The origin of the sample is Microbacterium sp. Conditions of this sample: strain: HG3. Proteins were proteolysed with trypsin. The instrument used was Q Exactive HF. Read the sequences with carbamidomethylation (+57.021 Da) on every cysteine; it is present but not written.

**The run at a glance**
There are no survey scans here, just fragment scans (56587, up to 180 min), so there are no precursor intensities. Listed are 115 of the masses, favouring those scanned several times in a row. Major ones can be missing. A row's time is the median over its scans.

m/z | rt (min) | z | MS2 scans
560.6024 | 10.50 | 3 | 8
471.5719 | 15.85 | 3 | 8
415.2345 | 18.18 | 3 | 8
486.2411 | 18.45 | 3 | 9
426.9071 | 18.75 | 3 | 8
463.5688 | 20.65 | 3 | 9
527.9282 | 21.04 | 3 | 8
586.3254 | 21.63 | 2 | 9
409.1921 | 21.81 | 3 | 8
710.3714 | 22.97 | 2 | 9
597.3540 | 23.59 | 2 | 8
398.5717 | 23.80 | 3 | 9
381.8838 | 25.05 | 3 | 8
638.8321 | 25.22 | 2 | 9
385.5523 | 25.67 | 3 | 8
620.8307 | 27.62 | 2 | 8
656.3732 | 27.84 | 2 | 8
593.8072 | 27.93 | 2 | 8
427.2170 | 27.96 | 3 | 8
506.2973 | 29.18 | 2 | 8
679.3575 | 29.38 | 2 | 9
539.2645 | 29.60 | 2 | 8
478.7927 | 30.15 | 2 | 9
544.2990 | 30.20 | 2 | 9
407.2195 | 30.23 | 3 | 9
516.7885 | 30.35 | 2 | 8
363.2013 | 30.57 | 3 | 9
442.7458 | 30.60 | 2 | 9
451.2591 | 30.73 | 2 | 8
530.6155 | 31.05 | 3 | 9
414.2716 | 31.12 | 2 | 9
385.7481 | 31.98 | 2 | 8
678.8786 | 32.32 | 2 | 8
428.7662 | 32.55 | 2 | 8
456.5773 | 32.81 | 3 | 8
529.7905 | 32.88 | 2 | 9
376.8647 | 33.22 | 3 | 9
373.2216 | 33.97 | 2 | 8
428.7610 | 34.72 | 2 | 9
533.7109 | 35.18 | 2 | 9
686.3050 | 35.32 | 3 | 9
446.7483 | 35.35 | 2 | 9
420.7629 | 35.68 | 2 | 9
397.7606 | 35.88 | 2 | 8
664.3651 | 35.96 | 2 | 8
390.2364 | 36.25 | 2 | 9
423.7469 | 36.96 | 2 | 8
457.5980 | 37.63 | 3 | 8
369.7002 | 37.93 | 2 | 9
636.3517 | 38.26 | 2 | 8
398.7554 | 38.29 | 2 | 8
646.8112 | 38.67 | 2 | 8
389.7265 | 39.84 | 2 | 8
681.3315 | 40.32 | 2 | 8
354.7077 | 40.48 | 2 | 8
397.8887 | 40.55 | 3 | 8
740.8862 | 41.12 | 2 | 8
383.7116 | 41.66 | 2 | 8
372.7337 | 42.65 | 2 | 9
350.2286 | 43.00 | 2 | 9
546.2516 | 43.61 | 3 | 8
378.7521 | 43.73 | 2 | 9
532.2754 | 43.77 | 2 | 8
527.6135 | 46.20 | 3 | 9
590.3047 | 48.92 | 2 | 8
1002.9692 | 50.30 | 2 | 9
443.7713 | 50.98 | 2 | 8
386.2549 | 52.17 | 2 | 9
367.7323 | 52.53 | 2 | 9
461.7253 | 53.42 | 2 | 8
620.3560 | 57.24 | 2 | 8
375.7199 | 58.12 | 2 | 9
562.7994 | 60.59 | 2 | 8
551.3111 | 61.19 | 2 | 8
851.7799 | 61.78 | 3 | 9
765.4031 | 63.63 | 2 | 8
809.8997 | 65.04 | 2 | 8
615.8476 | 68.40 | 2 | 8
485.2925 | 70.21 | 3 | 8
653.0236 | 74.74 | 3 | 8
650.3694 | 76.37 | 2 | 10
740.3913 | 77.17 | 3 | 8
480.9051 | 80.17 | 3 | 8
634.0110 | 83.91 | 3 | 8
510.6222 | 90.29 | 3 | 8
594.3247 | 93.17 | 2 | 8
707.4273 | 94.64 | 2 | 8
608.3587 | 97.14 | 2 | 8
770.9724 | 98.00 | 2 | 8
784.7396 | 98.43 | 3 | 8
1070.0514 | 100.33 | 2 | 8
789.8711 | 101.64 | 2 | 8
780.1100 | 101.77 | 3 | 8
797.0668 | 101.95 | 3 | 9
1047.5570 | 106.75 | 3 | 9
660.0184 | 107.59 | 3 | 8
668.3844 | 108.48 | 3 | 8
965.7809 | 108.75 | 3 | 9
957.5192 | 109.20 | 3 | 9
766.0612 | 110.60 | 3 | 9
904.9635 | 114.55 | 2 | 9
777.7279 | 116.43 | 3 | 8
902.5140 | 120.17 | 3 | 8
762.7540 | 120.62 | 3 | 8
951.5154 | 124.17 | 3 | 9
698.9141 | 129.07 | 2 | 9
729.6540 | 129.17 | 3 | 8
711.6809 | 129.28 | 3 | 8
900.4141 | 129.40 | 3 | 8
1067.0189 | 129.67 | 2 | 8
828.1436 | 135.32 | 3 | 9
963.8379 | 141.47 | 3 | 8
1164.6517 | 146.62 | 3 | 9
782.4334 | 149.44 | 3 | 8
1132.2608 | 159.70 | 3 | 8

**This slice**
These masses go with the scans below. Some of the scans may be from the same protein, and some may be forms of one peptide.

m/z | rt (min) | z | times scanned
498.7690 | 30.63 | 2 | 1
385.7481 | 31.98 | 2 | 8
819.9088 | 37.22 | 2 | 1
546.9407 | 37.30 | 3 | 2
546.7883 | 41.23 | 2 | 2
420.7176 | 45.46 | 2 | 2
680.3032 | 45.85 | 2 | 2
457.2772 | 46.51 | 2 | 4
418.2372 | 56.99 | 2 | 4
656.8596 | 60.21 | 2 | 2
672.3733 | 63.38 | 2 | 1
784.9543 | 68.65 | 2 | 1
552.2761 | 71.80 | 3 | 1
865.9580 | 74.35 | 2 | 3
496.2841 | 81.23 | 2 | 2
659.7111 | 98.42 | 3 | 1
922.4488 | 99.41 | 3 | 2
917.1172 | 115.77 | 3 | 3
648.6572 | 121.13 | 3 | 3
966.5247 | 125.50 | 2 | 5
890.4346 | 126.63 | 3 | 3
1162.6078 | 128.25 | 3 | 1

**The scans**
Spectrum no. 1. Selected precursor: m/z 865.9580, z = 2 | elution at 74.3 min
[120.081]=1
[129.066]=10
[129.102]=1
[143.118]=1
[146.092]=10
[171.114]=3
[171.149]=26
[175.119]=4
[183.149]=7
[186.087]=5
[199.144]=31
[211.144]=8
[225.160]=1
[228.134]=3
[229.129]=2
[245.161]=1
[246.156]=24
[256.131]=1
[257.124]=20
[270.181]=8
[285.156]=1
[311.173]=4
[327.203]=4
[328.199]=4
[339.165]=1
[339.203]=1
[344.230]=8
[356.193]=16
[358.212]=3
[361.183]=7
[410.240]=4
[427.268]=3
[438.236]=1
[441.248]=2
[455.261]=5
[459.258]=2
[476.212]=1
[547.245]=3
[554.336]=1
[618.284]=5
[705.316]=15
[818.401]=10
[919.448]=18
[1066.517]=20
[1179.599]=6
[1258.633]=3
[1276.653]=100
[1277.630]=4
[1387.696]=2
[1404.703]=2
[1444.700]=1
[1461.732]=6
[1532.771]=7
Peptide: VVAGQPLFTLSAADDAR
Assignment confidence: almost certain, 99%
Other contenders: nothing close
Peak labels: 175.119 = y1 | 246.156 = y2 | 361.183 = y3 | 476.212 = y4 | 547.245 = y5 | 618.284 = y6 | 705.316 = y7 | 818.401 = y8 | 919.448 = y9 | 1066.517 = y10 | 1179.599 = y11 | 1276.653 = y12 | 1404.703 = y13 | 1461.732 = y14 | 1532.771 = y15 | 199.144 = b2 | 270.181 = b3 | 327.203 = b4 | 455.261 = b5 | 229.129 = y2-NH3 | 1258.633 = y12-H2O | 1387.696 = y13-NH3 | 1444.700 = y14-NH3 | 438.236 = b5-NH3 | 171.149 = a2 | 427.268 = a5 | 129.066 = AG internal | 143.118 = VA-CO internal | 171.114 = VA internal | 183.149 = PL-CO internal | 186.087 = GQ internal | 211.144 = PL internal | 228.134 = VAG internal | 257.124 = AGQ internal | 339.203 = QPL internal | 356.193 = VAGQ internal | 358.212 = PLF internal | 459.258 = PLFT internal | 120.081 = imm(F)

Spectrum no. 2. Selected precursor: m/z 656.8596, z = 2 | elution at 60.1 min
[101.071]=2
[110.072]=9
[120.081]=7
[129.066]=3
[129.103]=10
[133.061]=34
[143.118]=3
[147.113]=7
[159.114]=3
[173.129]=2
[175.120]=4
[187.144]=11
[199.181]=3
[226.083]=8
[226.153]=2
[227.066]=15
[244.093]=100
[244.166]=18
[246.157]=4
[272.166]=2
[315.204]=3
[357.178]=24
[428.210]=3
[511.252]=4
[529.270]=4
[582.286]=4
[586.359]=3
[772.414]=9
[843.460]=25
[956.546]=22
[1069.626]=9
Peptide: DQILADAGLTAPK
Assignment confidence: almost certain, 99%
Other contenders: nothing close
Peak labels: 147.113 = y1 | 244.166 = y2 | 315.204 = y3 | 586.359 = y6 | 772.414 = y8 | 843.460 = y9 | 956.546 = y10 | 1069.626 = y11 | 244.093 = b2 | 357.178 = b3 | 129.103 = y1-H2O | 226.083 = b2-H2O | 227.066 = b2-NH3 | 129.066 = AG internal | 101.071 = imm(Q)

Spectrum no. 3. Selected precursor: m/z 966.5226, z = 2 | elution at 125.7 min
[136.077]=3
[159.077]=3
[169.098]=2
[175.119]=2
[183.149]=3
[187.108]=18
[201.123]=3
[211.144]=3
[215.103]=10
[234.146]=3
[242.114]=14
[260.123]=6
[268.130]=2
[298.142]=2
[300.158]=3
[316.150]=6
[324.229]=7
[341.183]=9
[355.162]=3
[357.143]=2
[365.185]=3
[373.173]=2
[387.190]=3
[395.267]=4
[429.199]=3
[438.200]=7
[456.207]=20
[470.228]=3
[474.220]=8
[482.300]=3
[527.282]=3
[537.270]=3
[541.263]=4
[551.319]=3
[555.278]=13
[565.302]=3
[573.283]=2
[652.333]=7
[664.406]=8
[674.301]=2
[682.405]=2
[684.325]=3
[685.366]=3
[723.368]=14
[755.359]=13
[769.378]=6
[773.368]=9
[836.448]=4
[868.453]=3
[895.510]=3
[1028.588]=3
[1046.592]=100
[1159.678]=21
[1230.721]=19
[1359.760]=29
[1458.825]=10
Peptide: DVTGTVEAIPLIASSIMSK
Assignment confidence: almost certain, 99%
Other contenders: nothing close
Peak labels: 234.146 = y2 | 365.185 = y3 | 565.302 = y5 | 652.333 = y6 | 723.368 = y7 | 836.448 = y8 | 1046.592 = y10 | 1159.678 = y11 | 1230.721 = y12 | 1359.760 = y13 | 1458.825 = y14 | 215.103 = b2 | 316.150 = b3 | 373.173 = b4 | 474.220 = b5 | 573.283 = b6 | 773.368 = b8 | 1028.588 = y10-H2O | 298.142 = b3-H2O | 355.162 = b4-H2O | 456.207 = b5-H2O | 555.278 = b6-H2O | 684.325 = b7-H2O | 755.359 = b8-H2O | 187.108 = a2 | 159.077 = TG internal | 183.149 = IP-CO internal | 201.123 = VT internal | 211.144 = IP internal | 242.114 = TGT-H2O internal | 260.123 = TGT internal | 300.158 = VEA internal | 324.229 = IPL internal | 387.190 = GTVE internal | 395.267 = AIPL internal | 482.300 = PLIAS internal

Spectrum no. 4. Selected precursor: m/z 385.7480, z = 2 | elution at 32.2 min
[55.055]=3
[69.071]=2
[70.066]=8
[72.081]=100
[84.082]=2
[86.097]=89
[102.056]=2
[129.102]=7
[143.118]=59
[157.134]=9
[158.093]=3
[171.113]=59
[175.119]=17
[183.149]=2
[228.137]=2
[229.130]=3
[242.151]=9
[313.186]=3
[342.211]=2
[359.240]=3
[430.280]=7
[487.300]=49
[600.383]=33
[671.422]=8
Peptide: VALGAIAR
Assignment confidence: almost certain, 99%
Other contenders: nothing close
Peak labels: 175.119 = y1 | 359.240 = y3 | 430.280 = y4 | 487.300 = y5 | 600.383 = y6 | 671.422 = y7 | 171.113 = b2 | 158.093 = y1-NH3 | 229.130 = y2-NH3 | 342.211 = y3-NH3 | 143.118 = a2 | 242.151 = ALG internal | 313.186 = ALGA internal | 72.081 = imm(V) | 86.097 = imm(L/I)

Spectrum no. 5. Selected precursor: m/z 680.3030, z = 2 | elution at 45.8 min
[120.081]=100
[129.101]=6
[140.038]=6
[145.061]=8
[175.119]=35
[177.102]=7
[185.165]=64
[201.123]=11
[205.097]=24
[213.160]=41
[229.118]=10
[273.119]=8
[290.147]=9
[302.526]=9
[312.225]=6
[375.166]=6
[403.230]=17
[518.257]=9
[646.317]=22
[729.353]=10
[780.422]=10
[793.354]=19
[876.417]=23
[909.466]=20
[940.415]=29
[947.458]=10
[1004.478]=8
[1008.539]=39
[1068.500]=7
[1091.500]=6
Peptide: FGSGAFM(+15.99)QDIDR
Assignment confidence: almost certain, 99%
Other contenders: nothing close
Peak labels: 175.119 = y1 | 290.147 = y2 | 403.230 = y3 | 518.257 = y4 | 646.317 = y5 | 793.354 = y6 | 940.415 = y7 | 205.097 = b2 | 273.119 = y2-NH3 | 729.353 = y6-CH4SO | 876.417 = y7-CH4SO | 947.458 = y8-CH4SO | 1004.478 = y9-CH4SO | 177.102 = a2 | 145.061 = GS internal | 201.123 = DI-CO internal | 229.118 = DI internal | 120.081 = imm(F)

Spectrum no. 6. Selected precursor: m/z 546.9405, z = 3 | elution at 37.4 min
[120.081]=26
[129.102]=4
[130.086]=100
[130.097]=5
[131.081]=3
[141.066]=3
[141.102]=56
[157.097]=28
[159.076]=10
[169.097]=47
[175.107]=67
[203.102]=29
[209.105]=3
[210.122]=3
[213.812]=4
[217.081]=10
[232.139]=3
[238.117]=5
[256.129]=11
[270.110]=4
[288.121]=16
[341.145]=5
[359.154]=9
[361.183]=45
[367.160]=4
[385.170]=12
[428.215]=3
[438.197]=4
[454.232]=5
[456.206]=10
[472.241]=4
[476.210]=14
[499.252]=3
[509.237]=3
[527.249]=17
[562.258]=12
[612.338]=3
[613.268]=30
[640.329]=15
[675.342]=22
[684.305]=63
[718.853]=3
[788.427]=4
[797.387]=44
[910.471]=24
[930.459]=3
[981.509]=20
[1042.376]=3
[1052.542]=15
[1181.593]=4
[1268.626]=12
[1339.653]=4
Peptide: TTPASEAALIAHDERG
Assignment confidence: almost certain, 99%
Other contenders: nothing close
Peak labels: 232.139 = y2 | 361.183 = y3 | 476.210 = y4 | 613.268 = y5 | 684.305 = y6 | 797.387 = y7 | 910.471 = y8 | 981.509 = y9 | 1052.542 = y10 | 1181.593 = y11 | 1268.626 = y12 | 1339.653 = y13 | 718.853 = y14++ | 203.102 = b2 | 175.107 = a2 | 131.081 = AS-CO internal | 141.066 = AS-H2O internal | 141.102 = PA-CO internal | 159.076 = AS internal | 169.097 = PA internal | 209.105 = AH internal | 217.081 = SE internal | 238.117 = PAS-H2O internal | 256.129 = PAS internal | 270.110 = ASE-H2O internal | 288.121 = ASE internal | 359.154 = ASEA internal | 385.170 = PASE internal | 456.206 = PASEA internal | 527.249 = PASEAA internal

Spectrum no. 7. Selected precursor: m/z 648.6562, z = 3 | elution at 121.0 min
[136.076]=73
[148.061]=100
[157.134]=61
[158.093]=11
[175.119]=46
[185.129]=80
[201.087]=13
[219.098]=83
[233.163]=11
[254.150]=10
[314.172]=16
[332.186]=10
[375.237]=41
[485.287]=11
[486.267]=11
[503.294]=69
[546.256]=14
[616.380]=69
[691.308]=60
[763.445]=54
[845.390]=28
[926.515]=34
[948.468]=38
Peptide: no peptide assigned

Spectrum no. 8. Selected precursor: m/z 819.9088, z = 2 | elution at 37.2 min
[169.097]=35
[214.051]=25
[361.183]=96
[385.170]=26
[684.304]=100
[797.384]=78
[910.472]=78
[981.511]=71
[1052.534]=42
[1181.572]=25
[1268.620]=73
The same neutral mass as scan 6, at another charge and at about the same time. The peaks in common include that scan's y3, y6, y7, y8, y9, y10, y11 and y12.
Peptide: TTPASEAALIAHDERG
Assignment confidence: almost certain, 99%
Other contenders: nothing close
Peak labels: 361.183 = y3 | 684.304 = y6 | 797.384 = y7 | 910.472 = y8 | 981.511 = y9 | 1052.534 = y10 | 1181.572 = y11 | 1268.620 = y12 | 169.097 = PA internal | 385.170 = PASE internal

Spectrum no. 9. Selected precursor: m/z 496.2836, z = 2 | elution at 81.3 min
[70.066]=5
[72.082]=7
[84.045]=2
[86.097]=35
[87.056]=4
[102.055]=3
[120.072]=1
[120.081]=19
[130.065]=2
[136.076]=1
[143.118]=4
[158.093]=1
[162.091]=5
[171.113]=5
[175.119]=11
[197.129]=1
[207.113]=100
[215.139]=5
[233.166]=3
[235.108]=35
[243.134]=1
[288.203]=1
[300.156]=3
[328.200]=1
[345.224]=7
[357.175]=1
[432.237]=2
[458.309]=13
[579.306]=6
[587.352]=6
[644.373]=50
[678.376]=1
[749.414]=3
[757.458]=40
Peptide: SFLGELGIR
Assignment confidence: almost certain, 99%
Other contenders: nothing close
Peak labels: 175.119 = y1 | 288.203 = y2 | 345.224 = y3 | 458.309 = y4 | 587.352 = y5 | 644.373 = y6 | 757.458 = y7 | 235.108 = b2 | 158.093 = y1-NH3 | 328.200 = y3-NH3 | 207.113 = a2 | 143.118 = LG-CO internal | 171.113 = LG internal | 215.139 = EL-CO internal | 243.134 = EL internal | 300.156 = LGE internal | 357.175 = GELG internal | 84.045 = imm(E-H2O) | 86.097 = imm(L/I) | 102.055 = imm(E) | 120.081 = imm(F)

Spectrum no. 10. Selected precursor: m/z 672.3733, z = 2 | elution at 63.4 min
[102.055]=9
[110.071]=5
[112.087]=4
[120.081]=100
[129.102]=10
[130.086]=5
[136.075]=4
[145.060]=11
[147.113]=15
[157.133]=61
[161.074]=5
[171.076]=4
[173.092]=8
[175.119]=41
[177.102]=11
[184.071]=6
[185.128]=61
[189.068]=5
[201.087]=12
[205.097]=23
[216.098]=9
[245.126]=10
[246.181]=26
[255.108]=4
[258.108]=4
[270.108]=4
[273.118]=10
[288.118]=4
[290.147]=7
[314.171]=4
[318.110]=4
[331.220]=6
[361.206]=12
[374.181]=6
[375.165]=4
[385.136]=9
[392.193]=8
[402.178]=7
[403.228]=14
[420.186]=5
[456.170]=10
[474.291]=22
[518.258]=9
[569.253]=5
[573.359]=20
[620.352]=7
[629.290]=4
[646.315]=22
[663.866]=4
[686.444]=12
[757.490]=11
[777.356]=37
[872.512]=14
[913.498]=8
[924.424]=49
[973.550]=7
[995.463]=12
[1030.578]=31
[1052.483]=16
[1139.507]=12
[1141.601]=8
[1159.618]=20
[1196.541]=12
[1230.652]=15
Peptide: IAEGTDALVLDVK
Assignment confidence: almost certain, 99%
Other contenders: nothing close
Peak labels: 147.113 = y1 | 246.181 = y2 | 361.206 = y3 | 474.291 = y4 | 573.359 = y5 | 686.444 = y6 | 872.512 = y8 | 973.550 = y9 | 1030.578 = y10 | 1159.618 = y11 | 1230.652 = y12 | 185.128 = b2 | 314.171 = b3 | 129.102 = y1-H2O | 130.086 = y1-NH3 | 1141.601 = y11-H2O | 569.253 = b6-H2O | 157.133 = a2 | 663.866 = p-NH3++ | 258.108 = AEG internal | 270.108 = EGT-H2O internal | 288.118 = EGT internal | 102.055 = imm(E)
Probable second peptide in the scan: FGSGAFMQDIDR (2+, m/z 672.31): 175.119 = y1 | 205.097 = b2 | 290.147 = y2 | 403.228 = y3 | 420.186 = b5 | 518.258 = y4 | 646.315 = y5 | 777.356 = y6 | 924.424 = y7 | 995.463 = y8 | 1052.483 = y9 | 1139.507 = y10 | 1196.541 = y11

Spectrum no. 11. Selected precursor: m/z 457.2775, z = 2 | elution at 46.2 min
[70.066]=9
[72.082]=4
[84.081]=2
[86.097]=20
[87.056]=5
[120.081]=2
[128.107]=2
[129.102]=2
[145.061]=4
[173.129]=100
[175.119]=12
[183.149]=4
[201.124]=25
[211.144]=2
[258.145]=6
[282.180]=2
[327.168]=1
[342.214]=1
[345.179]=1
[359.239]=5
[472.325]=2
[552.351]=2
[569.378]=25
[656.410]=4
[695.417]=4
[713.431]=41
Peptide: SLGSPIALR
Assignment confidence: almost certain, 99%
Other contenders: nothing close
Peak labels: 175.119 = y1 | 359.239 = y3 | 472.325 = y4 | 569.378 = y5 | 656.410 = y6 | 713.431 = y7 | 201.124 = b2 | 258.145 = b3 | 345.179 = b4 | 342.214 = y3-NH3 | 552.351 = y5-NH3 | 695.417 = y7-H2O | 327.168 = b4-H2O | 173.129 = a2 | 145.061 = GS internal | 183.149 = PI-CO internal | 211.144 = PI internal | 282.180 = PIA internal | 70.066 = imm(P) | 86.097 = imm(L/I)

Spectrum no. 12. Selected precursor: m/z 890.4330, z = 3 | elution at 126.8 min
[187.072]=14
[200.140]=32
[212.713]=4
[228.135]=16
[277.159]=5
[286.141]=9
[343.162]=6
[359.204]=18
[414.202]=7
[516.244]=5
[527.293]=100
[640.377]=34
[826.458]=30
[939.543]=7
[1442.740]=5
Peptide: NIDAFYEAFGVTESDALWLPAPSR
Assignment confidence: highly likely, 90%
Other contenders: nothing close
Peak labels: 359.204 = y3 | 527.293 = y5 | 640.377 = y6 | 826.458 = y7 | 939.543 = y8 | 1442.740 = y13 | 228.135 = b2 | 343.162 = b3 | 414.202 = b4 | 200.140 = a2 | 187.072 = DA internal

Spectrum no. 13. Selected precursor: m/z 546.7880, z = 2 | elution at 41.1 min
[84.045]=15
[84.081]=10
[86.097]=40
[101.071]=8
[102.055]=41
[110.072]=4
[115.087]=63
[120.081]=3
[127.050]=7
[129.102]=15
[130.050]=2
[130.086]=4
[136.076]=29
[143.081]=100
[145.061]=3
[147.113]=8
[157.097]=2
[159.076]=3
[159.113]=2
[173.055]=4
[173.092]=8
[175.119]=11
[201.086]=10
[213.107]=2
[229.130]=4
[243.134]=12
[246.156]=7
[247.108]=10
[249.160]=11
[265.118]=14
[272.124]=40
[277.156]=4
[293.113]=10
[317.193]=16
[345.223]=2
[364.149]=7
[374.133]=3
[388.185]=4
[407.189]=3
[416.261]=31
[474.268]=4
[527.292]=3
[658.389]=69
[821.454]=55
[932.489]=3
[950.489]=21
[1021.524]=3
Peptide: AAEYLEVARA
Assignment confidence: almost certain, 99%
Other contenders: nothing close
Peak labels: 246.156 = y2 | 317.193 = y3 | 416.261 = y4 | 658.389 = y6 | 821.454 = y7 | 950.489 = y8 | 1021.524 = y9 | 143.081 = b2 | 272.124 = b3 | 229.130 = y2-NH3 | 527.292 = y5-H2O | 932.489 = y8-H2O | 115.087 = a2 | 173.092 = AE-CO internal | 201.086 = AE internal | 243.134 = LE internal | 249.160 = YL-CO internal | 265.118 = EY-CO internal | 277.156 = YL internal | 293.113 = EY internal | 364.149 = AEY internal | 84.045 = imm(E-H2O) | 86.097 = imm(L/I) | 102.055 = imm(E) | 136.076 = imm(Y)

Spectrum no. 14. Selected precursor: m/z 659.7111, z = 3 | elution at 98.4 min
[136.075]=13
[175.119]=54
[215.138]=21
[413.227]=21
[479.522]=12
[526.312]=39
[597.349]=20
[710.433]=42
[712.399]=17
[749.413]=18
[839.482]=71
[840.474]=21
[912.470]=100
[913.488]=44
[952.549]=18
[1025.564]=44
Peptide: LRVDIDAELLELALTHR
Assignment confidence: almost certain, 99%
Other contenders: nothing close
Peak labels: 175.119 = y1 | 413.227 = y3 | 526.312 = y4 | 597.349 = y5 | 710.433 = y6 | 839.482 = y7 | 952.549 = y8 | 712.399 = b6 | 1025.564 = b9 | 215.138 = LT internal

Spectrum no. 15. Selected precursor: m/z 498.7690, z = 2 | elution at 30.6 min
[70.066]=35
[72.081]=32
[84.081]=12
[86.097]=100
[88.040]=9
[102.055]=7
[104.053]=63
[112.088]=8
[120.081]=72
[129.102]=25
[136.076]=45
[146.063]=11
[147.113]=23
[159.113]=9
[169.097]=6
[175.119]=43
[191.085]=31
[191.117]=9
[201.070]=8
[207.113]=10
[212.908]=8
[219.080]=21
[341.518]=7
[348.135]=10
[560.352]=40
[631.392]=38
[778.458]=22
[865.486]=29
Peptide: MSFASLGKR
Assignment confidence: almost certain, 99%
Other contenders: nothing close
Peak labels: 175.119 = y1 | 560.352 = y5 | 631.392 = y6 | 778.458 = y7 | 865.486 = y8 | 219.080 = b2 | 201.070 = b2-H2O | 348.135 = b3-H2O | 191.085 = a2 | 84.081 = imm(K-NH3) | 86.097 = imm(L/I) | 104.053 = imm(M) | 112.088 = imm(R-NH3) | 120.081 = imm(F)

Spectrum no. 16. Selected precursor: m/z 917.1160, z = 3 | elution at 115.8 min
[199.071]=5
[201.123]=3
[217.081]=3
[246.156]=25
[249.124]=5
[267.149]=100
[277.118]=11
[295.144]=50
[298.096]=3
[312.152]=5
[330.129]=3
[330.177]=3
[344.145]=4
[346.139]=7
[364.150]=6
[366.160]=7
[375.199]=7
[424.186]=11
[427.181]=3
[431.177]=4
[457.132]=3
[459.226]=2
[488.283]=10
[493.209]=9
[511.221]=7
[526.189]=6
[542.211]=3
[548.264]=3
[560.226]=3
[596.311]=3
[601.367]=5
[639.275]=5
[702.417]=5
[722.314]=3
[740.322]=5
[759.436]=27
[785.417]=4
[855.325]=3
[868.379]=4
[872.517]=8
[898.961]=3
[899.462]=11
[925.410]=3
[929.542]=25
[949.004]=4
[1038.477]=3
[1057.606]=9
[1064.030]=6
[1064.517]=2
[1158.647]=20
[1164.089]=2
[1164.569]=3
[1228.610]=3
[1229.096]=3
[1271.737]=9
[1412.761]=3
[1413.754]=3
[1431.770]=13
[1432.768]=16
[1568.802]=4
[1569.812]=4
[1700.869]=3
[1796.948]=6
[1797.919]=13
Peptide: FFESIDDVPMHCITQGLGTILEAR
Assignment confidence: almost certain, 99%
Other contenders: nothing close
Peak labels: 246.156 = y2 | 375.199 = y3 | 488.283 = y4 | 601.367 = y5 | 702.417 = y6 | 759.436 = y7 | 872.517 = y8 | 929.542 = y9 | 1057.606 = y10 | 1158.647 = y11 | 1271.737 = y12 | 1431.770 = y13 | 898.961 = y16++ | 295.144 = b2 | 424.186 = b3 | 511.221 = b4 | 1413.754 = y13-H2O | 493.209 = b4-H2O | 267.149 = a2 | 199.071 = ES-H2O internal | 201.123 = SI internal | 217.081 = ES internal | 249.124 = FE-CO internal | 277.118 = FE internal | 298.096 = HC internal | 312.152 = DVP internal | 330.129 = DDV internal | 344.145 = IDD internal | 346.139 = FES-H2O internal | 364.150 = FES internal | 366.160 = PMH internal | 427.181 = DDVP internal | 431.177 = SIDD internal | 526.189 = PMHC internal | 639.275 = PMHCI internal | 740.322 = PMHCIT internal | 1432.768 = y13 isotope

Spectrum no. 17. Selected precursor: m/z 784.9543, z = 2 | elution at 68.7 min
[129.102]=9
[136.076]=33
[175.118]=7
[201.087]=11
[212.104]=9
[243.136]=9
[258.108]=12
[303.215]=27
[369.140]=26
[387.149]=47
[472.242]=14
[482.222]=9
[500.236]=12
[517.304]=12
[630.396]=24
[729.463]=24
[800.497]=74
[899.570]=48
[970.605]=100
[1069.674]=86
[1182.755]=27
Peptide: EGAEIVAVAVIVDRK
Assignment confidence: almost certain, 99%
Other contenders: nothing close
Peak labels: 303.215 = y2 | 517.304 = y4 | 630.396 = y5 | 729.463 = y6 | 800.497 = y7 | 899.570 = y8 | 970.605 = y9 | 1069.674 = y10 | 1182.755 = y11 | 258.108 = b3 | 387.149 = b4 | 500.236 = b5 | 129.102 = y1-H2O | 369.140 = b4-H2O | 482.222 = b5-H2O | 472.242 = a5 | 201.087 = AE internal | 243.136 = EI internal

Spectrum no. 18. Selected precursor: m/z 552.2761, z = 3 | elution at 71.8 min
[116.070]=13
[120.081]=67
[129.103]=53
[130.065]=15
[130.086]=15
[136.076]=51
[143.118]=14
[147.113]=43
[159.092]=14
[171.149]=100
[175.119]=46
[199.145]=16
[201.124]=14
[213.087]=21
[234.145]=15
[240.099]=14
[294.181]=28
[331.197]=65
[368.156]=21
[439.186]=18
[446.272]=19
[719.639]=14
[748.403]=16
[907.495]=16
Peptide: none found

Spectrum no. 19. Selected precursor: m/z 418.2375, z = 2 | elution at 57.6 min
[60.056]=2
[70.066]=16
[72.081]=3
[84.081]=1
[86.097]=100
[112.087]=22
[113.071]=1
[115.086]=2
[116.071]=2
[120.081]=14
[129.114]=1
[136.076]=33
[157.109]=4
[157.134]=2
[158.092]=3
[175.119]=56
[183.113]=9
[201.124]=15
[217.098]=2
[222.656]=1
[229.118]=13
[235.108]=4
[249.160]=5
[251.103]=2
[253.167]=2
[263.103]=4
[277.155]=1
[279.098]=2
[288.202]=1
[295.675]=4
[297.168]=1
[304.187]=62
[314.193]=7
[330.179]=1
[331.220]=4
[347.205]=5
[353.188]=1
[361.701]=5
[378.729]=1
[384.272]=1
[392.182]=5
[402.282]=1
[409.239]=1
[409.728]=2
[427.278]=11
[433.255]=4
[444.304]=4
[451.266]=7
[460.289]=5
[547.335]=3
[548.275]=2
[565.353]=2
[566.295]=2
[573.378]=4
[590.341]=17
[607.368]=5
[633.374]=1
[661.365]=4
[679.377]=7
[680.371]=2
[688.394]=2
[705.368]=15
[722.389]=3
Peptide: FDLLATR
Assignment confidence: about even, 50%
Other contenders: nothing close
Peak labels: 175.119 = y1 | 347.205 = y3 | 460.289 = y4 | 573.378 = y5 | 688.394 = y6 | 263.103 = b2 | 157.109 = y1-H2O | 158.092 = y1-NH3 | 330.179 = y3-NH3 | 235.108 = a2 | 409.728 = p-NH3++ | 86.097 = imm(L/I) | 112.087 = imm(R-NH3) | 120.081 = imm(F) | 129.114 = imm(R)

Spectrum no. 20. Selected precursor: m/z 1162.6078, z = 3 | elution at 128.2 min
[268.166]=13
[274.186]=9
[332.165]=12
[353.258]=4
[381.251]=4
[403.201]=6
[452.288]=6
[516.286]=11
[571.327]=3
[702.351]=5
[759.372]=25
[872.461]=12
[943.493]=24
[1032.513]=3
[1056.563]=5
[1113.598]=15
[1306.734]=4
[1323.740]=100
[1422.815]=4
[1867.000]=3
Peptide: TMVALGTDSGVATTALLTDMNVPLGLAIGNANEVR
Assignment confidence: highly likely, 90%
Other contenders: nothing close
Peak labels: 274.186 = y2 | 702.351 = y6 | 759.372 = y7 | 872.461 = y8 | 943.493 = y9 | 1056.563 = y10 | 1113.598 = y11 | 1323.740 = y13 | 1422.815 = y14 | 332.165 = b3 | 403.201 = b4 | 516.286 = b5 | 1032.513 = b11 | 268.166 = PLG internal | 381.251 = PLGL internal | 452.288 = PLGLA internal

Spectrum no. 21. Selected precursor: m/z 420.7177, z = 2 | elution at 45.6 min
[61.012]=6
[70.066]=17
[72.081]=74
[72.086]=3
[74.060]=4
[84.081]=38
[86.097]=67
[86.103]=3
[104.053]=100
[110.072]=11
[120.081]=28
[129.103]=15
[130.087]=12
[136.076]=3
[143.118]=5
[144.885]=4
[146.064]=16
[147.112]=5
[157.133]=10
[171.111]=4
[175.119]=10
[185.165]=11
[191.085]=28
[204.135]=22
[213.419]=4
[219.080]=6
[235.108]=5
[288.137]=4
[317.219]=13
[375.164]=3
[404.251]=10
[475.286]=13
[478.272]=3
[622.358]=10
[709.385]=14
Relative to scan 15, the neutral mass is about 156.10 Da lighter. Shared peaks include that scan's b2. Shifted by that mass: scan 15's y5 to 404.251 (y4 here), y6 to 475.286 (y5 here), y7 to 622.358 (y6 here), y8 to 709.385 (y7 here).
Peptide: MSFASLGK
Assignment confidence: almost certain, 99%
Other contenders: nothing close
Peak labels: 147.112 = y1 | 204.135 = y2 | 317.219 = y3 | 404.251 = y4 | 475.286 = y5 | 622.358 = y6 | 709.385 = y7 | 219.080 = b2 | 129.103 = y1-H2O | 130.087 = y1-NH3 | 191.085 = a2 | 143.118 = LG-CO internal | 171.111 = LG internal | 235.108 = SF internal | 84.081 = imm(K-NH3) | 86.097 = imm(L/I) | 104.053 = imm(M) | 120.081 = imm(F)

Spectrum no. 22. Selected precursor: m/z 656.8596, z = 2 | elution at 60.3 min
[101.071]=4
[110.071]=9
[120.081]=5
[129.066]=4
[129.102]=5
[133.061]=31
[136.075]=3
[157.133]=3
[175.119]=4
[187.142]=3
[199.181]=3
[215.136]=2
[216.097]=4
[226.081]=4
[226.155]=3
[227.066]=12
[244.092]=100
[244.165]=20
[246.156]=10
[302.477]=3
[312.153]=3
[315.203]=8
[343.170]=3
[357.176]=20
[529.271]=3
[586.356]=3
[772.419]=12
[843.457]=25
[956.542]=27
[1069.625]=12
Same precursor as scan 2 and at about the same time. Shared peaks include scan 2's b3, y2, y3, y6, y8, y9, y10 and y11.
Peptide: DQILADAGLTAPK
Assignment confidence: almost certain, 99%
Other contenders: nothing close
Peak labels: 244.165 = y2 | 315.203 = y3 | 586.356 = y6 | 772.419 = y8 | 843.457 = y9 | 956.542 = y10 | 1069.625 = y11 | 244.092 = b2 | 357.176 = b3 | 129.102 = y1-H2O | 226.155 = y2-H2O | 226.081 = b2-H2O | 227.066 = b2-NH3 | 216.097 = a2 | 129.066 = AG internal | 101.071 = imm(Q)

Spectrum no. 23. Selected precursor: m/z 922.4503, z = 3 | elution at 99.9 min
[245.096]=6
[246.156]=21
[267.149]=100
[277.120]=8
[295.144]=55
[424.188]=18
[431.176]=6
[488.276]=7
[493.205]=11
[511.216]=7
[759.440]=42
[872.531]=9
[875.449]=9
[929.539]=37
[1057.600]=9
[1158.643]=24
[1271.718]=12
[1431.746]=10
Relative to scan 16, this peptide measures about 16.00 Da heavier. Shared peaks include that scan's y4, y7, y8, y9, y10, y11, y12 and y13.
Peptide: FFESIDDVPM(+15.99)HCITQGLGTILEAR
Assignment confidence: almost certain, 98%
Other contenders: nothing close
Peak labels: 246.156 = y2 | 488.276 = y4 | 759.440 = y7 | 872.531 = y8 | 929.539 = y9 | 1057.600 = y10 | 1158.643 = y11 | 1271.718 = y12 | 1431.746 = y13 | 295.144 = b2 | 424.188 = b3 | 511.216 = b4 | 493.205 = b4-H2O | 267.149 = a2 | 245.096 = PM(+15.99) internal | 277.120 = FE internal | 431.176 = SIDD internal

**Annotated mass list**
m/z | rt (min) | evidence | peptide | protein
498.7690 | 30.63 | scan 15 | MSFASLGKR | Thymidine phosphorylase (A0ACD4B9M8)
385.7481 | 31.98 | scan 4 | VALGAIAR | aroC
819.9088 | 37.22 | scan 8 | TTPASEAALIAHDERG | aroC
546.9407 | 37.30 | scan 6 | TTPASEAALIAHDERG | aroC
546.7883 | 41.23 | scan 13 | AAEYLEVARA | -
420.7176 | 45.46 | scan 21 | MSFASLGK | Thymidine phosphorylase (A0ACD4B9M8)
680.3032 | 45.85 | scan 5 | FGSGAFM(+15.99)QDIDR | Thymidine phosphorylase (A0ACD4B9M8)
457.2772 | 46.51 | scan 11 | SLGSPIALR | aroC
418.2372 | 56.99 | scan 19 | FDLLATR (only a guess) | truB, if the peptide is right
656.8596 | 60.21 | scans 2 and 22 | DQILADAGLTAPK | -
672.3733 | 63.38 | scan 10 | IAEGTDALVLDVK | Thymidine phosphorylase (A0ACD4B9M8)
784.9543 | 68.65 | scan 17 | EGAEIVAVAVIVDRK | pyrE
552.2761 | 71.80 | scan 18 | unknown | -
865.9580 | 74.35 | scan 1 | VVAGQPLFTLSAADDAR | Thymidine phosphorylase (A0ACD4B9M8)
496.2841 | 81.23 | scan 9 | SFLGELGIR | aroC
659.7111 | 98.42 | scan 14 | LRVDIDAELLELALTHR | rnc
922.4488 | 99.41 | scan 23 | FFESIDDVPM(+15.99)HCITQGLGTILEAR | -
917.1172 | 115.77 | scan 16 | FFESIDDVPMHCITQGLGTILEAR | -
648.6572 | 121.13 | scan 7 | unknown | -
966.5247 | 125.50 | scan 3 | DVTGTVEAIPLIASSIMSK | Thymidine phosphorylase (A0ACD4B9M8)
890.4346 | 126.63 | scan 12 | NIDAFYEAFGVTESDALWLPAPSR | -
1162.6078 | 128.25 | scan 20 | TMVALGTDSGVATTALLTDMNVPLGLAIGNANEVR | Thymidine phosphorylase (A0ACD4B9M8)

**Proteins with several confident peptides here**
- Scans 1, 3, 5, 10, 15, 20 and 21: 7 peptides of Thymidine phosphorylase (NMQ05_06255, A0ACD4B9M8, Microbacterium maritypicum). These scans cover residues 81-89, 182-200, 202-226, 233-267 and 390-406 of its 437 residues.
- Scans 4, 6, 8, 9 and 11: 4 peptides of Chorismate synthase (aroC, A0AAJ5VEA1, Microbacterium maritypicum). These scans cover residues 68-76, 144-160 and 394-409 of its 409 residues.